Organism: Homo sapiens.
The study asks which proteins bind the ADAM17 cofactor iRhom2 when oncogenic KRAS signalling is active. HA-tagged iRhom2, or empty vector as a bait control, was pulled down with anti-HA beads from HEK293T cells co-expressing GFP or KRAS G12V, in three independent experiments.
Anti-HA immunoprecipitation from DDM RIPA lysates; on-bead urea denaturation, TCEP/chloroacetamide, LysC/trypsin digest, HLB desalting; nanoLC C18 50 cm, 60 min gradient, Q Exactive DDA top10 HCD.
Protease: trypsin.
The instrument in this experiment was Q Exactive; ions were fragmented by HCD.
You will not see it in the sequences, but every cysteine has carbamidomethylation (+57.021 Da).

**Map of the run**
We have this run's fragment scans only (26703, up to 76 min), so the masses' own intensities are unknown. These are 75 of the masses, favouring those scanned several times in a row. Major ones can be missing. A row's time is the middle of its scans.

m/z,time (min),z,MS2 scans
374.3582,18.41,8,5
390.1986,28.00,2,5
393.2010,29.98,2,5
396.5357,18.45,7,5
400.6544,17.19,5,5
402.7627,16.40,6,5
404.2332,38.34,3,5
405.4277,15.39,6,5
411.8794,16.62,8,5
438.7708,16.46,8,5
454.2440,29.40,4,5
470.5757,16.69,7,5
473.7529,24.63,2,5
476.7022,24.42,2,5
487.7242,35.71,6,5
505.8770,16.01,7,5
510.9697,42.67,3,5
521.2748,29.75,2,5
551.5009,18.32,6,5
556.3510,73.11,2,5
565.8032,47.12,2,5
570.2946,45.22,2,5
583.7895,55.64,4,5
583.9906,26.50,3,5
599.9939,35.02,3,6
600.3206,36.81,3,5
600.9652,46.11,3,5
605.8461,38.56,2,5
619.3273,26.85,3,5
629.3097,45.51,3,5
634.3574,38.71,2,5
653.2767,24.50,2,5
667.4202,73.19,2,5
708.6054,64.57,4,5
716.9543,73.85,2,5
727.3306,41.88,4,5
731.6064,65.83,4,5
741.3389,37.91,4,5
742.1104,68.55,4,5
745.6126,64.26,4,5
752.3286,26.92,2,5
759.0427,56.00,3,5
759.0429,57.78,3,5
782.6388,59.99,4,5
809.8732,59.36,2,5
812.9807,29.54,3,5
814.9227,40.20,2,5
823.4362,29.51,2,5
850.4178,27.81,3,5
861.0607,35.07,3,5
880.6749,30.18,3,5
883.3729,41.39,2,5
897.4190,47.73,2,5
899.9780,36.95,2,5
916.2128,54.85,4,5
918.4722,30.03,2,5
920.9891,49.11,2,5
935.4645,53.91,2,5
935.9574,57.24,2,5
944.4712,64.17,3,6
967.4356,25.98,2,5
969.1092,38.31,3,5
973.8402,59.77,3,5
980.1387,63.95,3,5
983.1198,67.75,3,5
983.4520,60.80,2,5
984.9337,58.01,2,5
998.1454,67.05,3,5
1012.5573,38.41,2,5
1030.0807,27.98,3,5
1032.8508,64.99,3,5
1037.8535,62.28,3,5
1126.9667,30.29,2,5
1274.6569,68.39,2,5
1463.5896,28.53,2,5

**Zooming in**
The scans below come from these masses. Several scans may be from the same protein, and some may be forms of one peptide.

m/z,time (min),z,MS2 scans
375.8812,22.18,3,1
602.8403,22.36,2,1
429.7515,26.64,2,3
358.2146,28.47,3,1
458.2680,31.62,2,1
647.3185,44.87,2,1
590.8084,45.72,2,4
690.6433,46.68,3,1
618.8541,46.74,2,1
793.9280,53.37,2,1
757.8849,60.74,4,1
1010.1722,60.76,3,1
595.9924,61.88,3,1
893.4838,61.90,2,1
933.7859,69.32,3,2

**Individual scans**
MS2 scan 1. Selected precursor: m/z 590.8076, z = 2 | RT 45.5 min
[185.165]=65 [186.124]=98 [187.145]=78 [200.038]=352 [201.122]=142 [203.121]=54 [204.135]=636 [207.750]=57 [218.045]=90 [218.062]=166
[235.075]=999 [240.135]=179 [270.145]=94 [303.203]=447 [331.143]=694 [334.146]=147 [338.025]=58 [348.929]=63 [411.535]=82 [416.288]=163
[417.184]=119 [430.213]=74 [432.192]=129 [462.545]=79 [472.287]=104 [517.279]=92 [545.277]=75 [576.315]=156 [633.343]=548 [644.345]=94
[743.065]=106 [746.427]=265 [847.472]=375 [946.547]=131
Peptide call: M[+15.9949]SVSNLSWLK
ID confidence: tentative
Source protein: Isoform 5 of Oxidation resistance protein 1 (OXR1, Q8N573-5) (or a close relative), if the peptide is right
Peak identities: 847.472 is y7, 946.547 is y8, 517.279 is y9++, 235.075 is b2, 334.146 is b3, 270.145 is b3-CH4SO

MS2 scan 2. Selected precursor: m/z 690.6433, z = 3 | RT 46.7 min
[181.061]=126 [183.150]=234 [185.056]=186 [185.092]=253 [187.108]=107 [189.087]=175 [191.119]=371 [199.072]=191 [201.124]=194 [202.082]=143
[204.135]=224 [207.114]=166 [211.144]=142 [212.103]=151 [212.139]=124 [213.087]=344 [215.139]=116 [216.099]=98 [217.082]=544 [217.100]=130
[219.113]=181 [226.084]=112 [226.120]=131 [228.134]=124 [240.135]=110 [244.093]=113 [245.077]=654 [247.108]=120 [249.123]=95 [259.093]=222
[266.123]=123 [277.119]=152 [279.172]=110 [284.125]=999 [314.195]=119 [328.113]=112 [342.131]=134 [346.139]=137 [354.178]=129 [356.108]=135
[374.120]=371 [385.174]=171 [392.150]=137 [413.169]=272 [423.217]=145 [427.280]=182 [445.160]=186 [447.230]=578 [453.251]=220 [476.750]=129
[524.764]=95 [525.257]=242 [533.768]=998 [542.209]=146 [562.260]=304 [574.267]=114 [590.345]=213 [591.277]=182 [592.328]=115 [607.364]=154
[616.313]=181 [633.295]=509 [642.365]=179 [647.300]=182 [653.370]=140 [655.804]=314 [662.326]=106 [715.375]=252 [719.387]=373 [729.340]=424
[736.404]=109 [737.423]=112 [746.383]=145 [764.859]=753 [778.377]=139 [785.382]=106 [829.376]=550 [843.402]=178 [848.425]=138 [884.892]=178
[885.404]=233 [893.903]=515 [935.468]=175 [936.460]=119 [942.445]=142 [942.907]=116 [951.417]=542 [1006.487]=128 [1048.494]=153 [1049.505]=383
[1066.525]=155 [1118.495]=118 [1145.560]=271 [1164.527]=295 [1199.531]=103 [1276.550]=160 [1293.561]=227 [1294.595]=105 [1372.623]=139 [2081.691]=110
Peptide call: [+26.0157]-AADEEAFEDNSEEYIRR
ID confidence: good
Source protein: Exportin-2 (CSE1L, P55060)
Peak identities: 607.364 is y4, 736.404 is y5, 476.750 is y7++, 1066.525 is y8, 533.768 is y8++, 591.277 is y9++, 655.804 is y10++, 729.340 is y11++, 764.859 is y12++, 829.376 is y13++, 893.903 is y14++, 951.417 is y15++, 284.125 is b3, 413.169 is b4, 542.209 is b5, 314.195 is y2-NH3, 427.280 is y3-NH3, 590.345 is y4-NH3, 719.387 is y5-NH3, 848.425 is y6-NH3, 935.468 is y7-NH3, 1049.505 is y8-NH3, 524.764 is y8-H2O++, 525.257 is y8-NH3++, 1164.527 is y9-NH3, 1293.561 is y10-NH3, 647.300 is y10-NH3++, 884.892 is y14-H2O++, 942.907 is y15-NH3++, 385.174 is a4, 189.087 is int SE-CO, 191.119 is int AF-CO, 199.072 is int SE-H2O, 202.082 is int NS, 217.082 is int SE, 219.113 is int AF, 245.077 is int DE, 249.123 is int FE-CO, 259.093 is int EE, 277.119 is int FE, 356.108 is int DEE-H2O, 374.120 is int DEE, 445.160 is int ADEE

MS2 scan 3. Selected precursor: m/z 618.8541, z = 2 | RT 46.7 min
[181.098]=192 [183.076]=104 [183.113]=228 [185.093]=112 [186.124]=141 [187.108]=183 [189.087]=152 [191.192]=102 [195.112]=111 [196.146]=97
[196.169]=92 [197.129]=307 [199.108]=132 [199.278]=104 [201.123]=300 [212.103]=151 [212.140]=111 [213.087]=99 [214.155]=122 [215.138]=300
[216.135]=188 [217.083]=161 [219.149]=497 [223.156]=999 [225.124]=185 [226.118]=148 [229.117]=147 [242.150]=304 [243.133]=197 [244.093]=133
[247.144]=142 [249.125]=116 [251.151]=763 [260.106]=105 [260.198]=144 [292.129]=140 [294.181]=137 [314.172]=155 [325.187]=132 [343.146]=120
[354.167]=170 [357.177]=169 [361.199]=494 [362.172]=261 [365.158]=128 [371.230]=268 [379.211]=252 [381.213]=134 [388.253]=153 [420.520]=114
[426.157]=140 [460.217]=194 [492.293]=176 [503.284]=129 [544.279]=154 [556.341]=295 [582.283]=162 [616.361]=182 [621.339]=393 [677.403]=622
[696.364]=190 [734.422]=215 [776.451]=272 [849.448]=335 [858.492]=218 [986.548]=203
Peptide call: HLQLELDQLK
ID confidence: firm
Source protein: SUN domain-containing protein 1 (SUN1, O94901)
Peak identities: 260.198 is y2, 388.253 is y3, 503.284 is y4, 616.361 is y5, 858.492 is y7, 986.548 is y8, 251.151 is b2, 379.211 is b3, 492.293 is b4, 621.339 is b5, 734.422 is b6, 849.448 is b7, 371.230 is y3-NH3, 361.199 is b3-H2O, 223.156 is a2, 357.177 is int LDQ

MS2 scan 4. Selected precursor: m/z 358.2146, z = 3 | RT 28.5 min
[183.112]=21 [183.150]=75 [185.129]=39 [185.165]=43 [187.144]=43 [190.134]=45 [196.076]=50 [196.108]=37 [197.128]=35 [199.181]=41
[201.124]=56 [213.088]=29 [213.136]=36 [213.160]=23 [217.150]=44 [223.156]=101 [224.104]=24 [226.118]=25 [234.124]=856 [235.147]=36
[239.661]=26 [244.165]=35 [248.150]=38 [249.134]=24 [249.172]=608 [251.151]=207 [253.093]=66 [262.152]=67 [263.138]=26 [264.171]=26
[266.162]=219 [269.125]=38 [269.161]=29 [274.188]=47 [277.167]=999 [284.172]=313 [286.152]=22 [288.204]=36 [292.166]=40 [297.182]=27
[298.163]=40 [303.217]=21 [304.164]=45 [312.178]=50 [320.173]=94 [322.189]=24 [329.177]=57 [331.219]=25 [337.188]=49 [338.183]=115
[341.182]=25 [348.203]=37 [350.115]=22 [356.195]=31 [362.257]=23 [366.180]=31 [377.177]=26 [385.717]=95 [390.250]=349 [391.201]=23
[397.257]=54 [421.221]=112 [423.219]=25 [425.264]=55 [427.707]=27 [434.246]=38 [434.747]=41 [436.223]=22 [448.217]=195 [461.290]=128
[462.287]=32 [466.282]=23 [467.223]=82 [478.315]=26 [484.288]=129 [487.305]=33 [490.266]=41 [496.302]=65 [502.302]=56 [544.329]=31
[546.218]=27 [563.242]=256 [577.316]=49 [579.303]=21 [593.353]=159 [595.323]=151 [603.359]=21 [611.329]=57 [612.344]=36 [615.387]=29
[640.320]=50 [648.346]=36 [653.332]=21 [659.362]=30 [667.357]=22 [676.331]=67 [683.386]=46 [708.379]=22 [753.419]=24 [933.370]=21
Peptide call: [+26.0157]-IHLAQSLHK
ID confidence: fair
Source protein: Exportin-2 (CSE1L, P55060), if the peptide is right
Peak identities: 284.172 is y2, 397.257 is y3, 484.288 is y4, 612.344 is y5, 683.386 is y6, 277.167 is b2, 390.250 is b3, 461.290 is b4, 266.162 is y2-H2O, 466.282 is y4-H2O, 595.323 is y5-NH3, 298.163 is y5-NH3++, 249.172 is a2, 362.257 is a3, 320.173 is int SLH-H2O, 322.189 is int HLA, 338.183 is int SLH

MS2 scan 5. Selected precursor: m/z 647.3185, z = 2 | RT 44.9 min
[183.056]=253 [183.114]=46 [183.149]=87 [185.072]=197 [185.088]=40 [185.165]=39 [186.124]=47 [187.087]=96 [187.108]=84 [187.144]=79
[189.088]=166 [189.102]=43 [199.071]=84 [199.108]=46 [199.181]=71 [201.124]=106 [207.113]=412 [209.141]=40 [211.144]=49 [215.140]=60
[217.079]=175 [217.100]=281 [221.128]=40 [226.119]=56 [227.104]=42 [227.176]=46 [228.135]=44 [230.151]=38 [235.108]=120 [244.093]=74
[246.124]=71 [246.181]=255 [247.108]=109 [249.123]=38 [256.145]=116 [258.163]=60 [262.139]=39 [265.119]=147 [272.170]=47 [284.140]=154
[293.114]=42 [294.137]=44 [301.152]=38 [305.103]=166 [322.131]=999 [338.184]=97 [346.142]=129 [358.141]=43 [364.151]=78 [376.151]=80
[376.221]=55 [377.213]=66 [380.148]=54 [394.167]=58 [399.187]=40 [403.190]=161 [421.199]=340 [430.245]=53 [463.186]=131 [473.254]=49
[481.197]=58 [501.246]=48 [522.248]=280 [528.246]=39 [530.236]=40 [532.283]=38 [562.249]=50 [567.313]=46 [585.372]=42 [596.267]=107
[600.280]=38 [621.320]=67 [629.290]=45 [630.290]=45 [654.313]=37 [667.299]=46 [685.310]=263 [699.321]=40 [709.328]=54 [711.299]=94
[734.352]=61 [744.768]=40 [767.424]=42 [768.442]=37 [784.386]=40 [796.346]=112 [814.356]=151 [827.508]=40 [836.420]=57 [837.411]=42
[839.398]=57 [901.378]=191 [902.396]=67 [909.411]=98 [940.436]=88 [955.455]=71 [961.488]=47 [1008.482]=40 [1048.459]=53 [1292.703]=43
Peptide call: not identified

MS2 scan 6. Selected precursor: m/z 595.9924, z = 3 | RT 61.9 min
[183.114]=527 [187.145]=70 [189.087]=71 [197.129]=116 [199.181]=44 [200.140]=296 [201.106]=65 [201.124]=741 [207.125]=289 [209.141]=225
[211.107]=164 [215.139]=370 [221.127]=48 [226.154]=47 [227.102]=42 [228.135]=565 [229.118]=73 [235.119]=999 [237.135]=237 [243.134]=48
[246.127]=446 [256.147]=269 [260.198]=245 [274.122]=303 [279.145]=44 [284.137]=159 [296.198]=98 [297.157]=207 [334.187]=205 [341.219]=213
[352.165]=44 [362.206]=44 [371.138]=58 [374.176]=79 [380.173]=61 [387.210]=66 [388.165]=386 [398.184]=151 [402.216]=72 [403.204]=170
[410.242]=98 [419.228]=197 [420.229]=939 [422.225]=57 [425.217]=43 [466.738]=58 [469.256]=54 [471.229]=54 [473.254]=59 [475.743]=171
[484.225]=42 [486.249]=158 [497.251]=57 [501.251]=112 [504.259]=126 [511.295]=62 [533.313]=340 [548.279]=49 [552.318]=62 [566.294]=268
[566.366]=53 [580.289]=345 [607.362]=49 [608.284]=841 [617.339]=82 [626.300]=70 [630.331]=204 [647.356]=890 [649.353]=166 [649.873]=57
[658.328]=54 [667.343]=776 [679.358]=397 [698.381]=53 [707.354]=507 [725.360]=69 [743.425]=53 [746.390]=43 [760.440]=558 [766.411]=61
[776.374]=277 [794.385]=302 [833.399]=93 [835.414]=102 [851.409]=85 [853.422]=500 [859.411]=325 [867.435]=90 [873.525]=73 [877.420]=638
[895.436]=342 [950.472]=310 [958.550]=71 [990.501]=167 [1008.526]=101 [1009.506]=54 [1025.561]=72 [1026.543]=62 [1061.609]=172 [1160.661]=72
Peptide call: EVYPHVSTIINICLK
ID confidence: firm
Source protein: Cullin-associated NEDD8-dissociated protein 1 (CAND1, Q86VP6)
Peak identities: 260.198 is y2, 420.229 is y3, 533.313 is y4, 647.356 is y5, 760.440 is y6, 873.525 is y7, 1061.609 is y9, 1160.661 is y10, 229.118 is b2, 626.300 is b5, 725.360 is b6, 402.216 is y3-H2O, 403.204 is y3-NH3, 630.331 is y5-NH3, 211.107 is b2-H2O, 374.176 is b3-H2O, 471.229 is b4-H2O, 608.284 is b5-H2O, 707.354 is b6-H2O, 794.385 is b7-H2O, 895.436 is b8-H2O, 1008.526 is b9-H2O, 201.124 is a2, 334.187 is int PHV, 341.219 is int IIN, 387.210 is int ICL, 388.165 is int NIC, 398.184 is int YPH, 425.217 is int HVST, 497.251 is int VYPH, 501.251 is int INIC

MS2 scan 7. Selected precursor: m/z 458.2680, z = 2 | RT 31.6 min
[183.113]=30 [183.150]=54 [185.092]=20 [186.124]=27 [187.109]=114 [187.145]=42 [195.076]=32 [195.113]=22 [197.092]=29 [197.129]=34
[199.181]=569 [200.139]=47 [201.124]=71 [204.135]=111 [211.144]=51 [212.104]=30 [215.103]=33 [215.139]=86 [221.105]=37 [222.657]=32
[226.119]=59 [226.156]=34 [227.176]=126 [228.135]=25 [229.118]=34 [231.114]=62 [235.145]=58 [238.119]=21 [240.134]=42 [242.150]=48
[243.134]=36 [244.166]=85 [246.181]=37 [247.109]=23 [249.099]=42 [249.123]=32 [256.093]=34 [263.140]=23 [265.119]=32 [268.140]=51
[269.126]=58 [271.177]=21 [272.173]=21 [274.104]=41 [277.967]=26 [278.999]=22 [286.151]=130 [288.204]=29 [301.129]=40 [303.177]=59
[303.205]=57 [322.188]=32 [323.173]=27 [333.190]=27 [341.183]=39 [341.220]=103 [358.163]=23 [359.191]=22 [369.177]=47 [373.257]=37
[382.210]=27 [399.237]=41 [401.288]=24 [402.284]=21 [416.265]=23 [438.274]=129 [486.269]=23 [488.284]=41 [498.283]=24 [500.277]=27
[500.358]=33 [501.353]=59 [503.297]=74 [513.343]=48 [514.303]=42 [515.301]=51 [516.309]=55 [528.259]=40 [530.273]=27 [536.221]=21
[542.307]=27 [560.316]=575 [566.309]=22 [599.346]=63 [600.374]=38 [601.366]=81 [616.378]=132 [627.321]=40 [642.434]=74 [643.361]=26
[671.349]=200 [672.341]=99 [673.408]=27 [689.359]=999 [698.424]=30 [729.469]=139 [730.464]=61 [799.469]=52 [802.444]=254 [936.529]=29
Peptide call: LLEGSLQR
ID confidence: firm
Source protein: DnaJ homolog subfamily C member 16 (DNAJC16, Q9Y2G8)
Peak identities: 303.177 is y2, 416.265 is y3, 503.297 is y4, 560.316 is y5, 689.359 is y6, 802.444 is y7, 227.176 is b2, 500.277 is b5, 286.151 is y2-NH3, 399.237 is y3-NH3, 486.269 is y4-NH3, 542.307 is y5-H2O, 671.349 is y6-H2O, 199.181 is a2, 183.113 is int SL-H2O, 201.124 is int SL, 215.139 is int LE-CO, 242.150 is int LQ, 243.134 is int LE, 256.093 is int EGS-H2O, 274.104 is int EGS

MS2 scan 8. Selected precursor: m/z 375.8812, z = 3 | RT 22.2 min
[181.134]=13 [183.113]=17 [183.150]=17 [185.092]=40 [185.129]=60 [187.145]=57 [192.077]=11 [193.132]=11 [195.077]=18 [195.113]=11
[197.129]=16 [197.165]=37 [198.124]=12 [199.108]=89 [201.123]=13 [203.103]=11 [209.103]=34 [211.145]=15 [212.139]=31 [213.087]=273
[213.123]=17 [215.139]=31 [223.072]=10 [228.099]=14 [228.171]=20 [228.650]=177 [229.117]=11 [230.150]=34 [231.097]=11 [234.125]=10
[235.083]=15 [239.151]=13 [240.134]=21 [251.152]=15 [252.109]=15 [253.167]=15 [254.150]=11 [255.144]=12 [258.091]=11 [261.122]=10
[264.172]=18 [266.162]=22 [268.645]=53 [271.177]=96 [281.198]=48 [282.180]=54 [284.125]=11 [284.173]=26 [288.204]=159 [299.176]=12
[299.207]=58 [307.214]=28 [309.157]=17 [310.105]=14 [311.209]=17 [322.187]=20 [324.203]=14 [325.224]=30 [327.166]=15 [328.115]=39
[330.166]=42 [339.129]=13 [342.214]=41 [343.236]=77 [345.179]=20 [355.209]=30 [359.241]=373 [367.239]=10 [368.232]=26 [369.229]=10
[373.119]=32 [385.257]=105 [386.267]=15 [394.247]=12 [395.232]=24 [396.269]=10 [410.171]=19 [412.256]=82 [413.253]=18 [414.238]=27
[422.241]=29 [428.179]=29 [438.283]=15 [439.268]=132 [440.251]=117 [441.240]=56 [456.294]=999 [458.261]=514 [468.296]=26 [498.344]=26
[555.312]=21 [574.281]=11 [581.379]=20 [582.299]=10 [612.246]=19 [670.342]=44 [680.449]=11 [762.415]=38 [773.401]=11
Peptide call: KTLDPDPAIR
ID confidence: firm
Source protein: Exportin-2 (CSE1L, P55060)
Peak identities: 288.204 is y2, 359.241 is y3, 456.294 is y4, 228.650 is y4++, 230.150 is b2, 343.236 is b3, 458.261 is b4, 555.312 is b5, 670.342 is b6, 271.177 is y2-NH3, 342.214 is y3-NH3, 438.283 is y4-H2O, 439.268 is y4-NH3, 212.139 is b2-H2O, 213.123 is b2-NH3, 325.224 is b3-H2O, 440.251 is b4-H2O, 441.240 is b4-NH3, 185.092 is int DP-CO, 185.129 is int AI, 187.145 is int TL-CO, 197.129 is int TL-H2O, 201.123 is int LD-CO, 213.087 is int DP, 215.139 is int TL, 229.117 is int LD, 282.180 is int PAI, 284.125 is int DPA, 328.115 is int DPD, 330.166 is int TLD

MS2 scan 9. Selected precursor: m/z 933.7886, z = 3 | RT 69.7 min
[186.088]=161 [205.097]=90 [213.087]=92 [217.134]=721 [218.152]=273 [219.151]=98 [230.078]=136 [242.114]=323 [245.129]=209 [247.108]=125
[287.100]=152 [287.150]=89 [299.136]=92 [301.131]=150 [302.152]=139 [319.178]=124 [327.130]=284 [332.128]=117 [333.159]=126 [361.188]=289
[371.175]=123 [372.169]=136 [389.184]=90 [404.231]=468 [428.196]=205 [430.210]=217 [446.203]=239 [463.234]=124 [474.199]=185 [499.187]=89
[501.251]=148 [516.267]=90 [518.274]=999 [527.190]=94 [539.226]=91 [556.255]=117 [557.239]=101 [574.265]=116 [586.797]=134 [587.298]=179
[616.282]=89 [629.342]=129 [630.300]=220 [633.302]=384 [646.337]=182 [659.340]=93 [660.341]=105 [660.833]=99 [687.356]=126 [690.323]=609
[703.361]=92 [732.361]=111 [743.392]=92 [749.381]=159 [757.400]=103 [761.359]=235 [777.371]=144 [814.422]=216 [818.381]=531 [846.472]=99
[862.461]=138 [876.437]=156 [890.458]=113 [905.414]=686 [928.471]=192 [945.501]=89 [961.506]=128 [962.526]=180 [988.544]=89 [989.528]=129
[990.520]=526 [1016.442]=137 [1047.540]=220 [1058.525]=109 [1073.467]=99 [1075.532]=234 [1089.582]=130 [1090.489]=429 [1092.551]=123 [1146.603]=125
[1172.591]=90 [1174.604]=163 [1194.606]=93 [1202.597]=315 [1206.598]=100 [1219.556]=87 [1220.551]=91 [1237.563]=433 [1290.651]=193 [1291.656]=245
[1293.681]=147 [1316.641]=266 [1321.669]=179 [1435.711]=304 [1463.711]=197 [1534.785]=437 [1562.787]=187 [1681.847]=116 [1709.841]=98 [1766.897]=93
Peptide call: SGPFGQIFRPDNFVFGQSGAGN[+0.9840]NWAK
ID confidence: good
Source protein: Tubulin beta-4B chain (TUBB4B, P68371) (or a close relative)
Peak identities: 218.152 is y2, 404.231 is y3, 518.274 is y4, 633.302 is y5, 690.323 is y6, 761.359 is y7, 818.381 is y8, 905.414 is y9, 1090.489 is y11, 1237.563 is y12, 242.114 is b3, 389.184 is b4, 446.203 is b5, 574.265 is b6, 687.356 is b7, 990.520 is b9, 1202.597 is b11, 1316.641 is b12, 1463.711 is b13, 732.361 is b13++, 1562.787 is b14, 1709.841 is b15, 501.251 is y4-NH3, 616.282 is y5-NH3, 1016.442 is y10-NH3, 1073.467 is y11-NH3, 1219.556 is y12-H2O, 371.175 is b4-H2O, 428.196 is b5-H2O, 556.255 is b6-H2O, 557.239 is b6-NH3, 361.188 is a4, 962.526 is a9, 1174.604 is a11, 1435.711 is a13, 1534.785 is a14, 1681.847 is a15, 186.088 is int GQ, 205.097 is int FG, 213.087 is int PD, 217.134 is int PF-CO, 230.078 is int DN, 245.129 is int PF, 287.100 is int GN[+0.9840]N, 301.131 is int NW, 302.152 is int GPF, 327.130 is int PDN, 333.159 is int FGQ, 372.169 is int NWA, 430.210 is int PFGQ, 474.199 is int PDNF, 1220.551 is y12-H2O isotope

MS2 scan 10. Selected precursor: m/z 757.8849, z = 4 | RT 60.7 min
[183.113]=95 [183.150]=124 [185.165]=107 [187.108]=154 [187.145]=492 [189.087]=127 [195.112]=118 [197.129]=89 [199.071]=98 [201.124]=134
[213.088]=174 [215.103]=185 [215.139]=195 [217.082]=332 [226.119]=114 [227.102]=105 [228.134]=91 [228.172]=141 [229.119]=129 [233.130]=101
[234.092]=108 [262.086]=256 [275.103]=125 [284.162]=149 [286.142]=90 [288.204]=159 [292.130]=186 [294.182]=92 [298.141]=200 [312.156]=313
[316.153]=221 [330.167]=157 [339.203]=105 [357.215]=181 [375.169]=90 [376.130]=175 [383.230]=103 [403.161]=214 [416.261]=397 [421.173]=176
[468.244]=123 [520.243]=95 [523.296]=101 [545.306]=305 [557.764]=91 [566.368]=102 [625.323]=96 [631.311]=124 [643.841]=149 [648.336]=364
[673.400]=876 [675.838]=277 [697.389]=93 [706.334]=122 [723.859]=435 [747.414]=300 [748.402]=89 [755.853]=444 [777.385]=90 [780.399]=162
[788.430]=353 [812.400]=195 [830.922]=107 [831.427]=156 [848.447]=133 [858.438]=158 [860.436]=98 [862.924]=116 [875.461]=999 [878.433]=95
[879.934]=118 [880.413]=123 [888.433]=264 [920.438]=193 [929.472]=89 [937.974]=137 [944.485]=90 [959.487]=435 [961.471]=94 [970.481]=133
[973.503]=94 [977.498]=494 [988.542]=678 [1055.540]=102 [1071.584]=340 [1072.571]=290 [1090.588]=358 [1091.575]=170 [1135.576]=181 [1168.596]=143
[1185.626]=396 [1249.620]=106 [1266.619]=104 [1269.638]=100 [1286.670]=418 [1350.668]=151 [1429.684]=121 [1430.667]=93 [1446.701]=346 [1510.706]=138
Peptide call: VKEYQVETIVDTLCTNM[+15.9949]LSDKEQLR
ID confidence: firm
Source protein: Cullin-associated NEDD8-dissociated protein 1 (CAND1, Q86VP6)
Peak identities: 288.204 is y2, 416.261 is y3, 545.306 is y4, 673.400 is y5, 788.430 is y6, 875.461 is y7, 988.542 is y8, 1135.576 is y9, 1249.620 is y10, 625.323 is y10++, 1350.668 is y11, 675.838 is y11++, 1510.706 is y12, 755.853 is y12++, 812.400 is y13++, 862.924 is y14++, 920.438 is y15++, 228.172 is b2, 357.215 is b3, 648.336 is b5, 747.414 is b6, 977.498 is b8, 1090.588 is b9, 1071.584 is y9-CH4SO, 1185.626 is y10-CH4SO, 1446.701 is y12-CH4SO, 723.859 is y12-CH4SO++, 780.399 is y13-CH4SO++, 888.433 is y15-CH4SO++, 961.471 is y16-NH3++, 339.203 is b3-H2O, 631.311 is b5-NH3, 858.438 is b7-H2O, 959.487 is b8-H2O, 1072.571 is b9-H2O, 1286.670 is b11-H2O, 643.841 is b11-H2O++, 830.922 is b14-H2O++, 183.113 is int LS-H2O, 187.108 is int VD-CO, 187.145 is int TI-CO, 189.087 is int DT-CO, 197.129 is int TI-H2O, 199.071 is int DT-H2O, 201.124 is int LS, 215.103 is int VD, 215.139 is int TI, 217.082 is int DT, 228.134 is int QV, 229.119 is int VE, 234.092 is int CT-CO, 262.086 is int CT, 292.130 is int YQ, 298.141 is int VDT-H2O, 312.156 is int VET-H2O, 316.153 is int VDT, 330.167 is int VET, 375.169 is int TLC, 376.130 is int CTN, 403.161 is int EYQ-H2O, 421.173 is int EYQ, 520.243 is int EYQV, 831.427 is b14-H2O++ isotope

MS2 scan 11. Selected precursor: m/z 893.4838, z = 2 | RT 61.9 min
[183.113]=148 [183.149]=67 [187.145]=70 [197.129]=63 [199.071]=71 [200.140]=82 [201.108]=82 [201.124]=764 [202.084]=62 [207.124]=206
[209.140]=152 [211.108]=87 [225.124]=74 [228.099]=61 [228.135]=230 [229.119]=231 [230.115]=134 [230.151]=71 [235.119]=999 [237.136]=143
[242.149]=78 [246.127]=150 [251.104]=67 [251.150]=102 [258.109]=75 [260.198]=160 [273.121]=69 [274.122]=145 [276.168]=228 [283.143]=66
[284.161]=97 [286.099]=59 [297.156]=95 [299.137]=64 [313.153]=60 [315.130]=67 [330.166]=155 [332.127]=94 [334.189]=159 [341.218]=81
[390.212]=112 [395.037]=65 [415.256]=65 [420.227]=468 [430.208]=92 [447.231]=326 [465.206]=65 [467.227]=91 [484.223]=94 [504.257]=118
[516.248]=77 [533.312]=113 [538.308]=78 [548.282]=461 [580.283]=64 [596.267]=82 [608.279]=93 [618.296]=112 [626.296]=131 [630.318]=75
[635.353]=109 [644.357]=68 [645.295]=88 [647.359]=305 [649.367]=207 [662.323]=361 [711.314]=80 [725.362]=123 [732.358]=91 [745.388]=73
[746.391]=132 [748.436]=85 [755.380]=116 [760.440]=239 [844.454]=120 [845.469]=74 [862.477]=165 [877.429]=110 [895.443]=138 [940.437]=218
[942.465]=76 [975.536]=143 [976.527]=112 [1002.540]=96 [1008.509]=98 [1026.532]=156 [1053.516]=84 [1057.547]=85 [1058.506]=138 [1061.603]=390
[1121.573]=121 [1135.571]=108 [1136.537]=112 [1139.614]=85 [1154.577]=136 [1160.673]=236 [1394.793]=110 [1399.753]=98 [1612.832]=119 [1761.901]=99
Same neutral mass as scan 6, at another charge and at about the same time. Recurring here: scan 6's b6, y2, y3, y4, y5, y6, y9 and y10.
Peptide call: EVYPHVSTIINICLK
ID confidence: firm
Source protein: Cullin-associated NEDD8-dissociated protein 1 (CAND1, Q86VP6)
Peak identities: 260.198 is y2, 420.227 is y3, 533.312 is y4, 647.359 is y5, 760.440 is y6, 1061.603 is y9, 1160.673 is y10, 649.367 is y11++, 1394.793 is y12, 229.119 is b2, 626.296 is b5, 725.362 is b6, 1026.532 is b9, 1139.614 is b10, 211.108 is b2-H2O, 608.279 is b5-H2O, 895.443 is b8-H2O, 1008.509 is b9-H2O, 755.380 is b13-NH3++, 201.124 is a2, 334.189 is int PHV, 341.218 is int IIN, 415.256 is int STII, 635.353 is int PHVSTI

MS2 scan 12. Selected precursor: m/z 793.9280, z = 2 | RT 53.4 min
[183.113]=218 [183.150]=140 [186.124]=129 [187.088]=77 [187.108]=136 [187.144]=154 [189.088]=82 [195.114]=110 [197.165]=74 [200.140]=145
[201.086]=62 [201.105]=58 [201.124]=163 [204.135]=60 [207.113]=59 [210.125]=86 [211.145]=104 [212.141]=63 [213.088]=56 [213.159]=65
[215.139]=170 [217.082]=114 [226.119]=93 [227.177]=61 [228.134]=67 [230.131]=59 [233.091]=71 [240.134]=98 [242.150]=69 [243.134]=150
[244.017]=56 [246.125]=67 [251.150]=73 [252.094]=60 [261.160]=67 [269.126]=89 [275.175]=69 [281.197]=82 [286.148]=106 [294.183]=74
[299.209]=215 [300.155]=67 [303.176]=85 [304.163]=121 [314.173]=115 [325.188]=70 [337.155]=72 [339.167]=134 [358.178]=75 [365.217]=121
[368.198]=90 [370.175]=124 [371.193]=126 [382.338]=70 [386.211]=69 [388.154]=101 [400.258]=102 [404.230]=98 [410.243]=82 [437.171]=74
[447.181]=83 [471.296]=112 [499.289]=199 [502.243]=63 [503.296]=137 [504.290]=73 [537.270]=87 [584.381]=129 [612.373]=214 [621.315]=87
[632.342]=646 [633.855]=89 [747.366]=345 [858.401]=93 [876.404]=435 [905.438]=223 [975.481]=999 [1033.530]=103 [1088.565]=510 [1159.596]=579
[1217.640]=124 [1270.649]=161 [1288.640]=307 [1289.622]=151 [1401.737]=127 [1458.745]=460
Peptide call: KGLEAIVEDEVTQR
ID confidence: firm
Source protein: Glycerol-3-phosphate acyltransferase 3 (GPAT3, Q53EU6)
Peak identities: 303.176 is y2, 404.230 is y3, 503.296 is y4, 632.342 is y5, 747.366 is y6, 876.404 is y7, 975.481 is y8, 1088.565 is y9, 1159.596 is y10, 1288.640 is y11, 1401.737 is y12, 1458.745 is y13, 186.124 is b2, 299.209 is b3, 499.289 is b5, 612.373 is b6, 286.148 is y2-NH3, 386.211 is y3-H2O, 858.401 is y7-H2O, 1270.649 is y11-H2O, 281.197 is b3-H2O, 410.243 is b4-H2O, 471.296 is a5, 584.381 is a6, 183.113 is int VT-H2O, 201.086 is int EA, 201.124 is int VT, 213.159 is int IV, 215.139 is int LE-CO, 243.134 is int LE, 300.155 is int GLE, 314.173 is int LEA, 371.193 is int GLEA

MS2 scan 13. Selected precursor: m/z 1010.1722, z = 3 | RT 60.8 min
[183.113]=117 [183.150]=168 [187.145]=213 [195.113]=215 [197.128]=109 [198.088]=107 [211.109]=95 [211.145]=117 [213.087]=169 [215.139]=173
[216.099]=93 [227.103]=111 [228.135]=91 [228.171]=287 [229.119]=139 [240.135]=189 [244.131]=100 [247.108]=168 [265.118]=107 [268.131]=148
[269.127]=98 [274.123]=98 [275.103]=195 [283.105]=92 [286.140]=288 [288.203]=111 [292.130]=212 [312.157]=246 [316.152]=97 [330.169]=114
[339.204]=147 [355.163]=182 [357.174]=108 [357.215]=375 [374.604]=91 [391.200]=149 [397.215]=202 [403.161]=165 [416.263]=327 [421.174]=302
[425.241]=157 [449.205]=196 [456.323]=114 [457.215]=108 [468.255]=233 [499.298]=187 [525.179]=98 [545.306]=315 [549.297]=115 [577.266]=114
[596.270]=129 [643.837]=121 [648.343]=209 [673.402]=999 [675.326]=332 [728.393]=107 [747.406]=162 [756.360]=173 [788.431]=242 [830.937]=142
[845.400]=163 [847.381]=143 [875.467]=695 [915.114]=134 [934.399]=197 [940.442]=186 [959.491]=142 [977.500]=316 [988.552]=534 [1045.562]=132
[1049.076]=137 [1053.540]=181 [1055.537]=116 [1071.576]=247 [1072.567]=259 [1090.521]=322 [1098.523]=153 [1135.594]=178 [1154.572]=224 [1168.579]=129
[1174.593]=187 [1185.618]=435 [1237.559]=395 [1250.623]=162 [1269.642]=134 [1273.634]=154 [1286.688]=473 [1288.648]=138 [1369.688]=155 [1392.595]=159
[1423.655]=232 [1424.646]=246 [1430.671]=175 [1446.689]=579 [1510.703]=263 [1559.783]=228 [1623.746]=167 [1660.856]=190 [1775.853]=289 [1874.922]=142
Same neutral mass as scan 10, in a different charge state and at about the same time. Shared peaks include that scan's y3, y4, y5, y6, y7, y8, y9 and y12.
Peptide call: VKEYQVETIVDTLCTNM[+15.9949]LSDKEQLR
ID confidence: firm
Source protein: Cullin-associated NEDD8-dissociated protein 1 (CAND1, Q86VP6)
Peak identities: 288.203 is y2, 416.263 is y3, 545.306 is y4, 673.402 is y5, 788.431 is y6, 875.467 is y7, 988.552 is y8, 1135.594 is y9, 1510.703 is y12, 228.171 is b2, 357.215 is b3, 648.343 is b5, 747.406 is b6, 977.500 is b8, 1559.783 is y13-CH4SO, 211.145 is b2-NH3, 339.204 is b3-H2O, 959.491 is b8-H2O, 1072.567 is b9-H2O, 643.837 is b11-H2O++, 312.157 is int VET-H2O, 316.152 is int VDT, 330.169 is int VET, 391.200 is int YQV, 403.161 is int EYQ-H2O, 421.174 is int EYQ

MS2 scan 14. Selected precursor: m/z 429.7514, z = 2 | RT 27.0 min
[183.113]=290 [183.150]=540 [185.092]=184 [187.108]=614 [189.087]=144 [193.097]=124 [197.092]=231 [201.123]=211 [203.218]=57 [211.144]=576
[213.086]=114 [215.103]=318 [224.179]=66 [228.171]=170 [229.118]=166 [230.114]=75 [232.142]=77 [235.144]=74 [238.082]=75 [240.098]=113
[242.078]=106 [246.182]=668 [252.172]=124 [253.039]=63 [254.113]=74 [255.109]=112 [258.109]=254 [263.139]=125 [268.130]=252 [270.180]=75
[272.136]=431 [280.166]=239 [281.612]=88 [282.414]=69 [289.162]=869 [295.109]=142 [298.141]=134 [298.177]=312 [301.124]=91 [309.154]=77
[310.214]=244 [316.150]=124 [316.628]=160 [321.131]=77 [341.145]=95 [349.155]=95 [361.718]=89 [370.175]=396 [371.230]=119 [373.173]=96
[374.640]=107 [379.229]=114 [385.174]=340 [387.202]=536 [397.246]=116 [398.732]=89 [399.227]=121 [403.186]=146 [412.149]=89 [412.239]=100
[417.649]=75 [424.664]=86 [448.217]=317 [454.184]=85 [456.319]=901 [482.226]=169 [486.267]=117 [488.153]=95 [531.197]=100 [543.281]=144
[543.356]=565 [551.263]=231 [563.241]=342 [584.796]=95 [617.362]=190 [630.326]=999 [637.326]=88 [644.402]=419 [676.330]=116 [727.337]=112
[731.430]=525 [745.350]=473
Peptide call: DVTLSPVK
ID confidence: tentative
Competing matches: ESVSIPVK - speculative; DVTSLPVK - speculative
Source protein: Biorientation of chromosomes in cell division protein 1-like 1 (BOD1L1, Q8NFC6), if the peptide is right
Peak identities, taking the likeliest candidate: 246.182 is y2, 543.356 is y5, 644.402 is y6, 215.103 is b2, 316.150 is b3, 228.171 is y2-H2O, 197.092 is b2-H2O, 298.141 is b3-H2O, 187.108 is a2

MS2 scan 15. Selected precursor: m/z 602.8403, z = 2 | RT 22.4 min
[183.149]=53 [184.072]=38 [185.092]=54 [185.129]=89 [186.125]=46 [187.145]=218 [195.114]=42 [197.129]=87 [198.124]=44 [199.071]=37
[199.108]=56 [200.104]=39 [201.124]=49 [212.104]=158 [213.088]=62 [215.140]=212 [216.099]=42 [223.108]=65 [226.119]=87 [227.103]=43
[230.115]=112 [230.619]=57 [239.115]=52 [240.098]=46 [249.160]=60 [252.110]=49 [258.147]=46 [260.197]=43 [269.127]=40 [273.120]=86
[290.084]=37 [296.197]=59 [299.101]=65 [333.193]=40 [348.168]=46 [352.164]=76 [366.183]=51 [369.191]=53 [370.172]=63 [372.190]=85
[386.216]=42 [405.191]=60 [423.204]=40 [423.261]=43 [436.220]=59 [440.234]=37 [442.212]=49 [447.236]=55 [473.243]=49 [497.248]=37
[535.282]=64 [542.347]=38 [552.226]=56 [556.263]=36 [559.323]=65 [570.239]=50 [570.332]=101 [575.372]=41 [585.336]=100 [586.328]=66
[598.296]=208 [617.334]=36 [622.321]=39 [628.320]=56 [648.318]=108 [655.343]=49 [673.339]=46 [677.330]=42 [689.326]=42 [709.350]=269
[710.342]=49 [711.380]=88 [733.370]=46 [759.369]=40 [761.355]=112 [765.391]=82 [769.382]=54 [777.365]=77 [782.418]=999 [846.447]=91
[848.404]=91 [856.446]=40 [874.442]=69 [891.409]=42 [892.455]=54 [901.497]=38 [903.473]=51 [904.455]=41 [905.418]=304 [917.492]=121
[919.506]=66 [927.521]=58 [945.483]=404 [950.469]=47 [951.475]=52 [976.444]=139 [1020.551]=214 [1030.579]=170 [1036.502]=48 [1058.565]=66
Peptide call: ALTQRPDYIK
ID confidence: firm
Source protein: Anaphase-promoting complex subunit 7 (ANAPC7, Q9UJX3)
Peak identities: 260.197 is y2, 423.261 is y3, 919.506 is y7, 1020.551 is y8, 185.129 is b2, 570.332 is b5, 782.418 is b7, 945.483 is b8, 473.243 is b8++, 1058.565 is b9, 617.334 is y5-H2O, 901.497 is y7-H2O, 765.391 is b7-NH3, 917.492 is a8, 369.191 is int RPD, 386.216 is int TQR, 497.248 is int QRPD

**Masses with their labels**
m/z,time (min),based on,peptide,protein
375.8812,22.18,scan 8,KTLDPDPAIR,CSE1L
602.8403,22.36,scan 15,ALTQRPDYIK,ANAPC7
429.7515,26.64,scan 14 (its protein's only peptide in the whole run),DVTLSPVK (only a guess),"BOD1L1, if the peptide is right (rests on one peptide)"
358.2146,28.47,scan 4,[+26.0157]-IHLAQSLHK (uncertain),"CSE1L, if the peptide is right"
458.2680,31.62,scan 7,LLEGSLQR,DNAJC16
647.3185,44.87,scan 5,unknown,-
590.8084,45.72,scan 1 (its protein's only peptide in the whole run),M[+15.9949]SVSNLSWLK (only a guess),"OXR1 (or a close relative), if the peptide is right (rests on one peptide)"
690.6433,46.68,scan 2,[+26.0157]-AADEEAFEDNSEEYIRR,CSE1L
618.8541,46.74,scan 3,HLQLELDQLK,SUN1
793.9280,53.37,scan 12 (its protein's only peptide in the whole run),KGLEAIVEDEVTQR,GPAT3 (rests on one peptide)
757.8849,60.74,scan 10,VKEYQVETIVDTLCTNM[+15.9949]LSDKEQLR,CAND1
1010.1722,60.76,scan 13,VKEYQVETIVDTLCTNM[+15.9949]LSDKEQLR,CAND1
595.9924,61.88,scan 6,EVYPHVSTIINICLK,CAND1
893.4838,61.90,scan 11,EVYPHVSTIINICLK,CAND1
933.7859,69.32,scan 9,SGPFGQIFRPDNFVFGQSGAGN[+0.9840]NWAK,TUBB4B (or a close relative)

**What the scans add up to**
- Scans 2 and 8: 2 peptides of Exportin-2 (CSE1L, P55060). These scans cover residues 17-26 and 356-372 of its 971 residues. Scan 4 may belong here too.
- Scans 6, 10, 11 and 13: 2 peptides of Cullin-associated NEDD8-dissociated protein 1 (CAND1, Q86VP6). These scans cover residues 79-103 and 289-303 of its 1230 residues.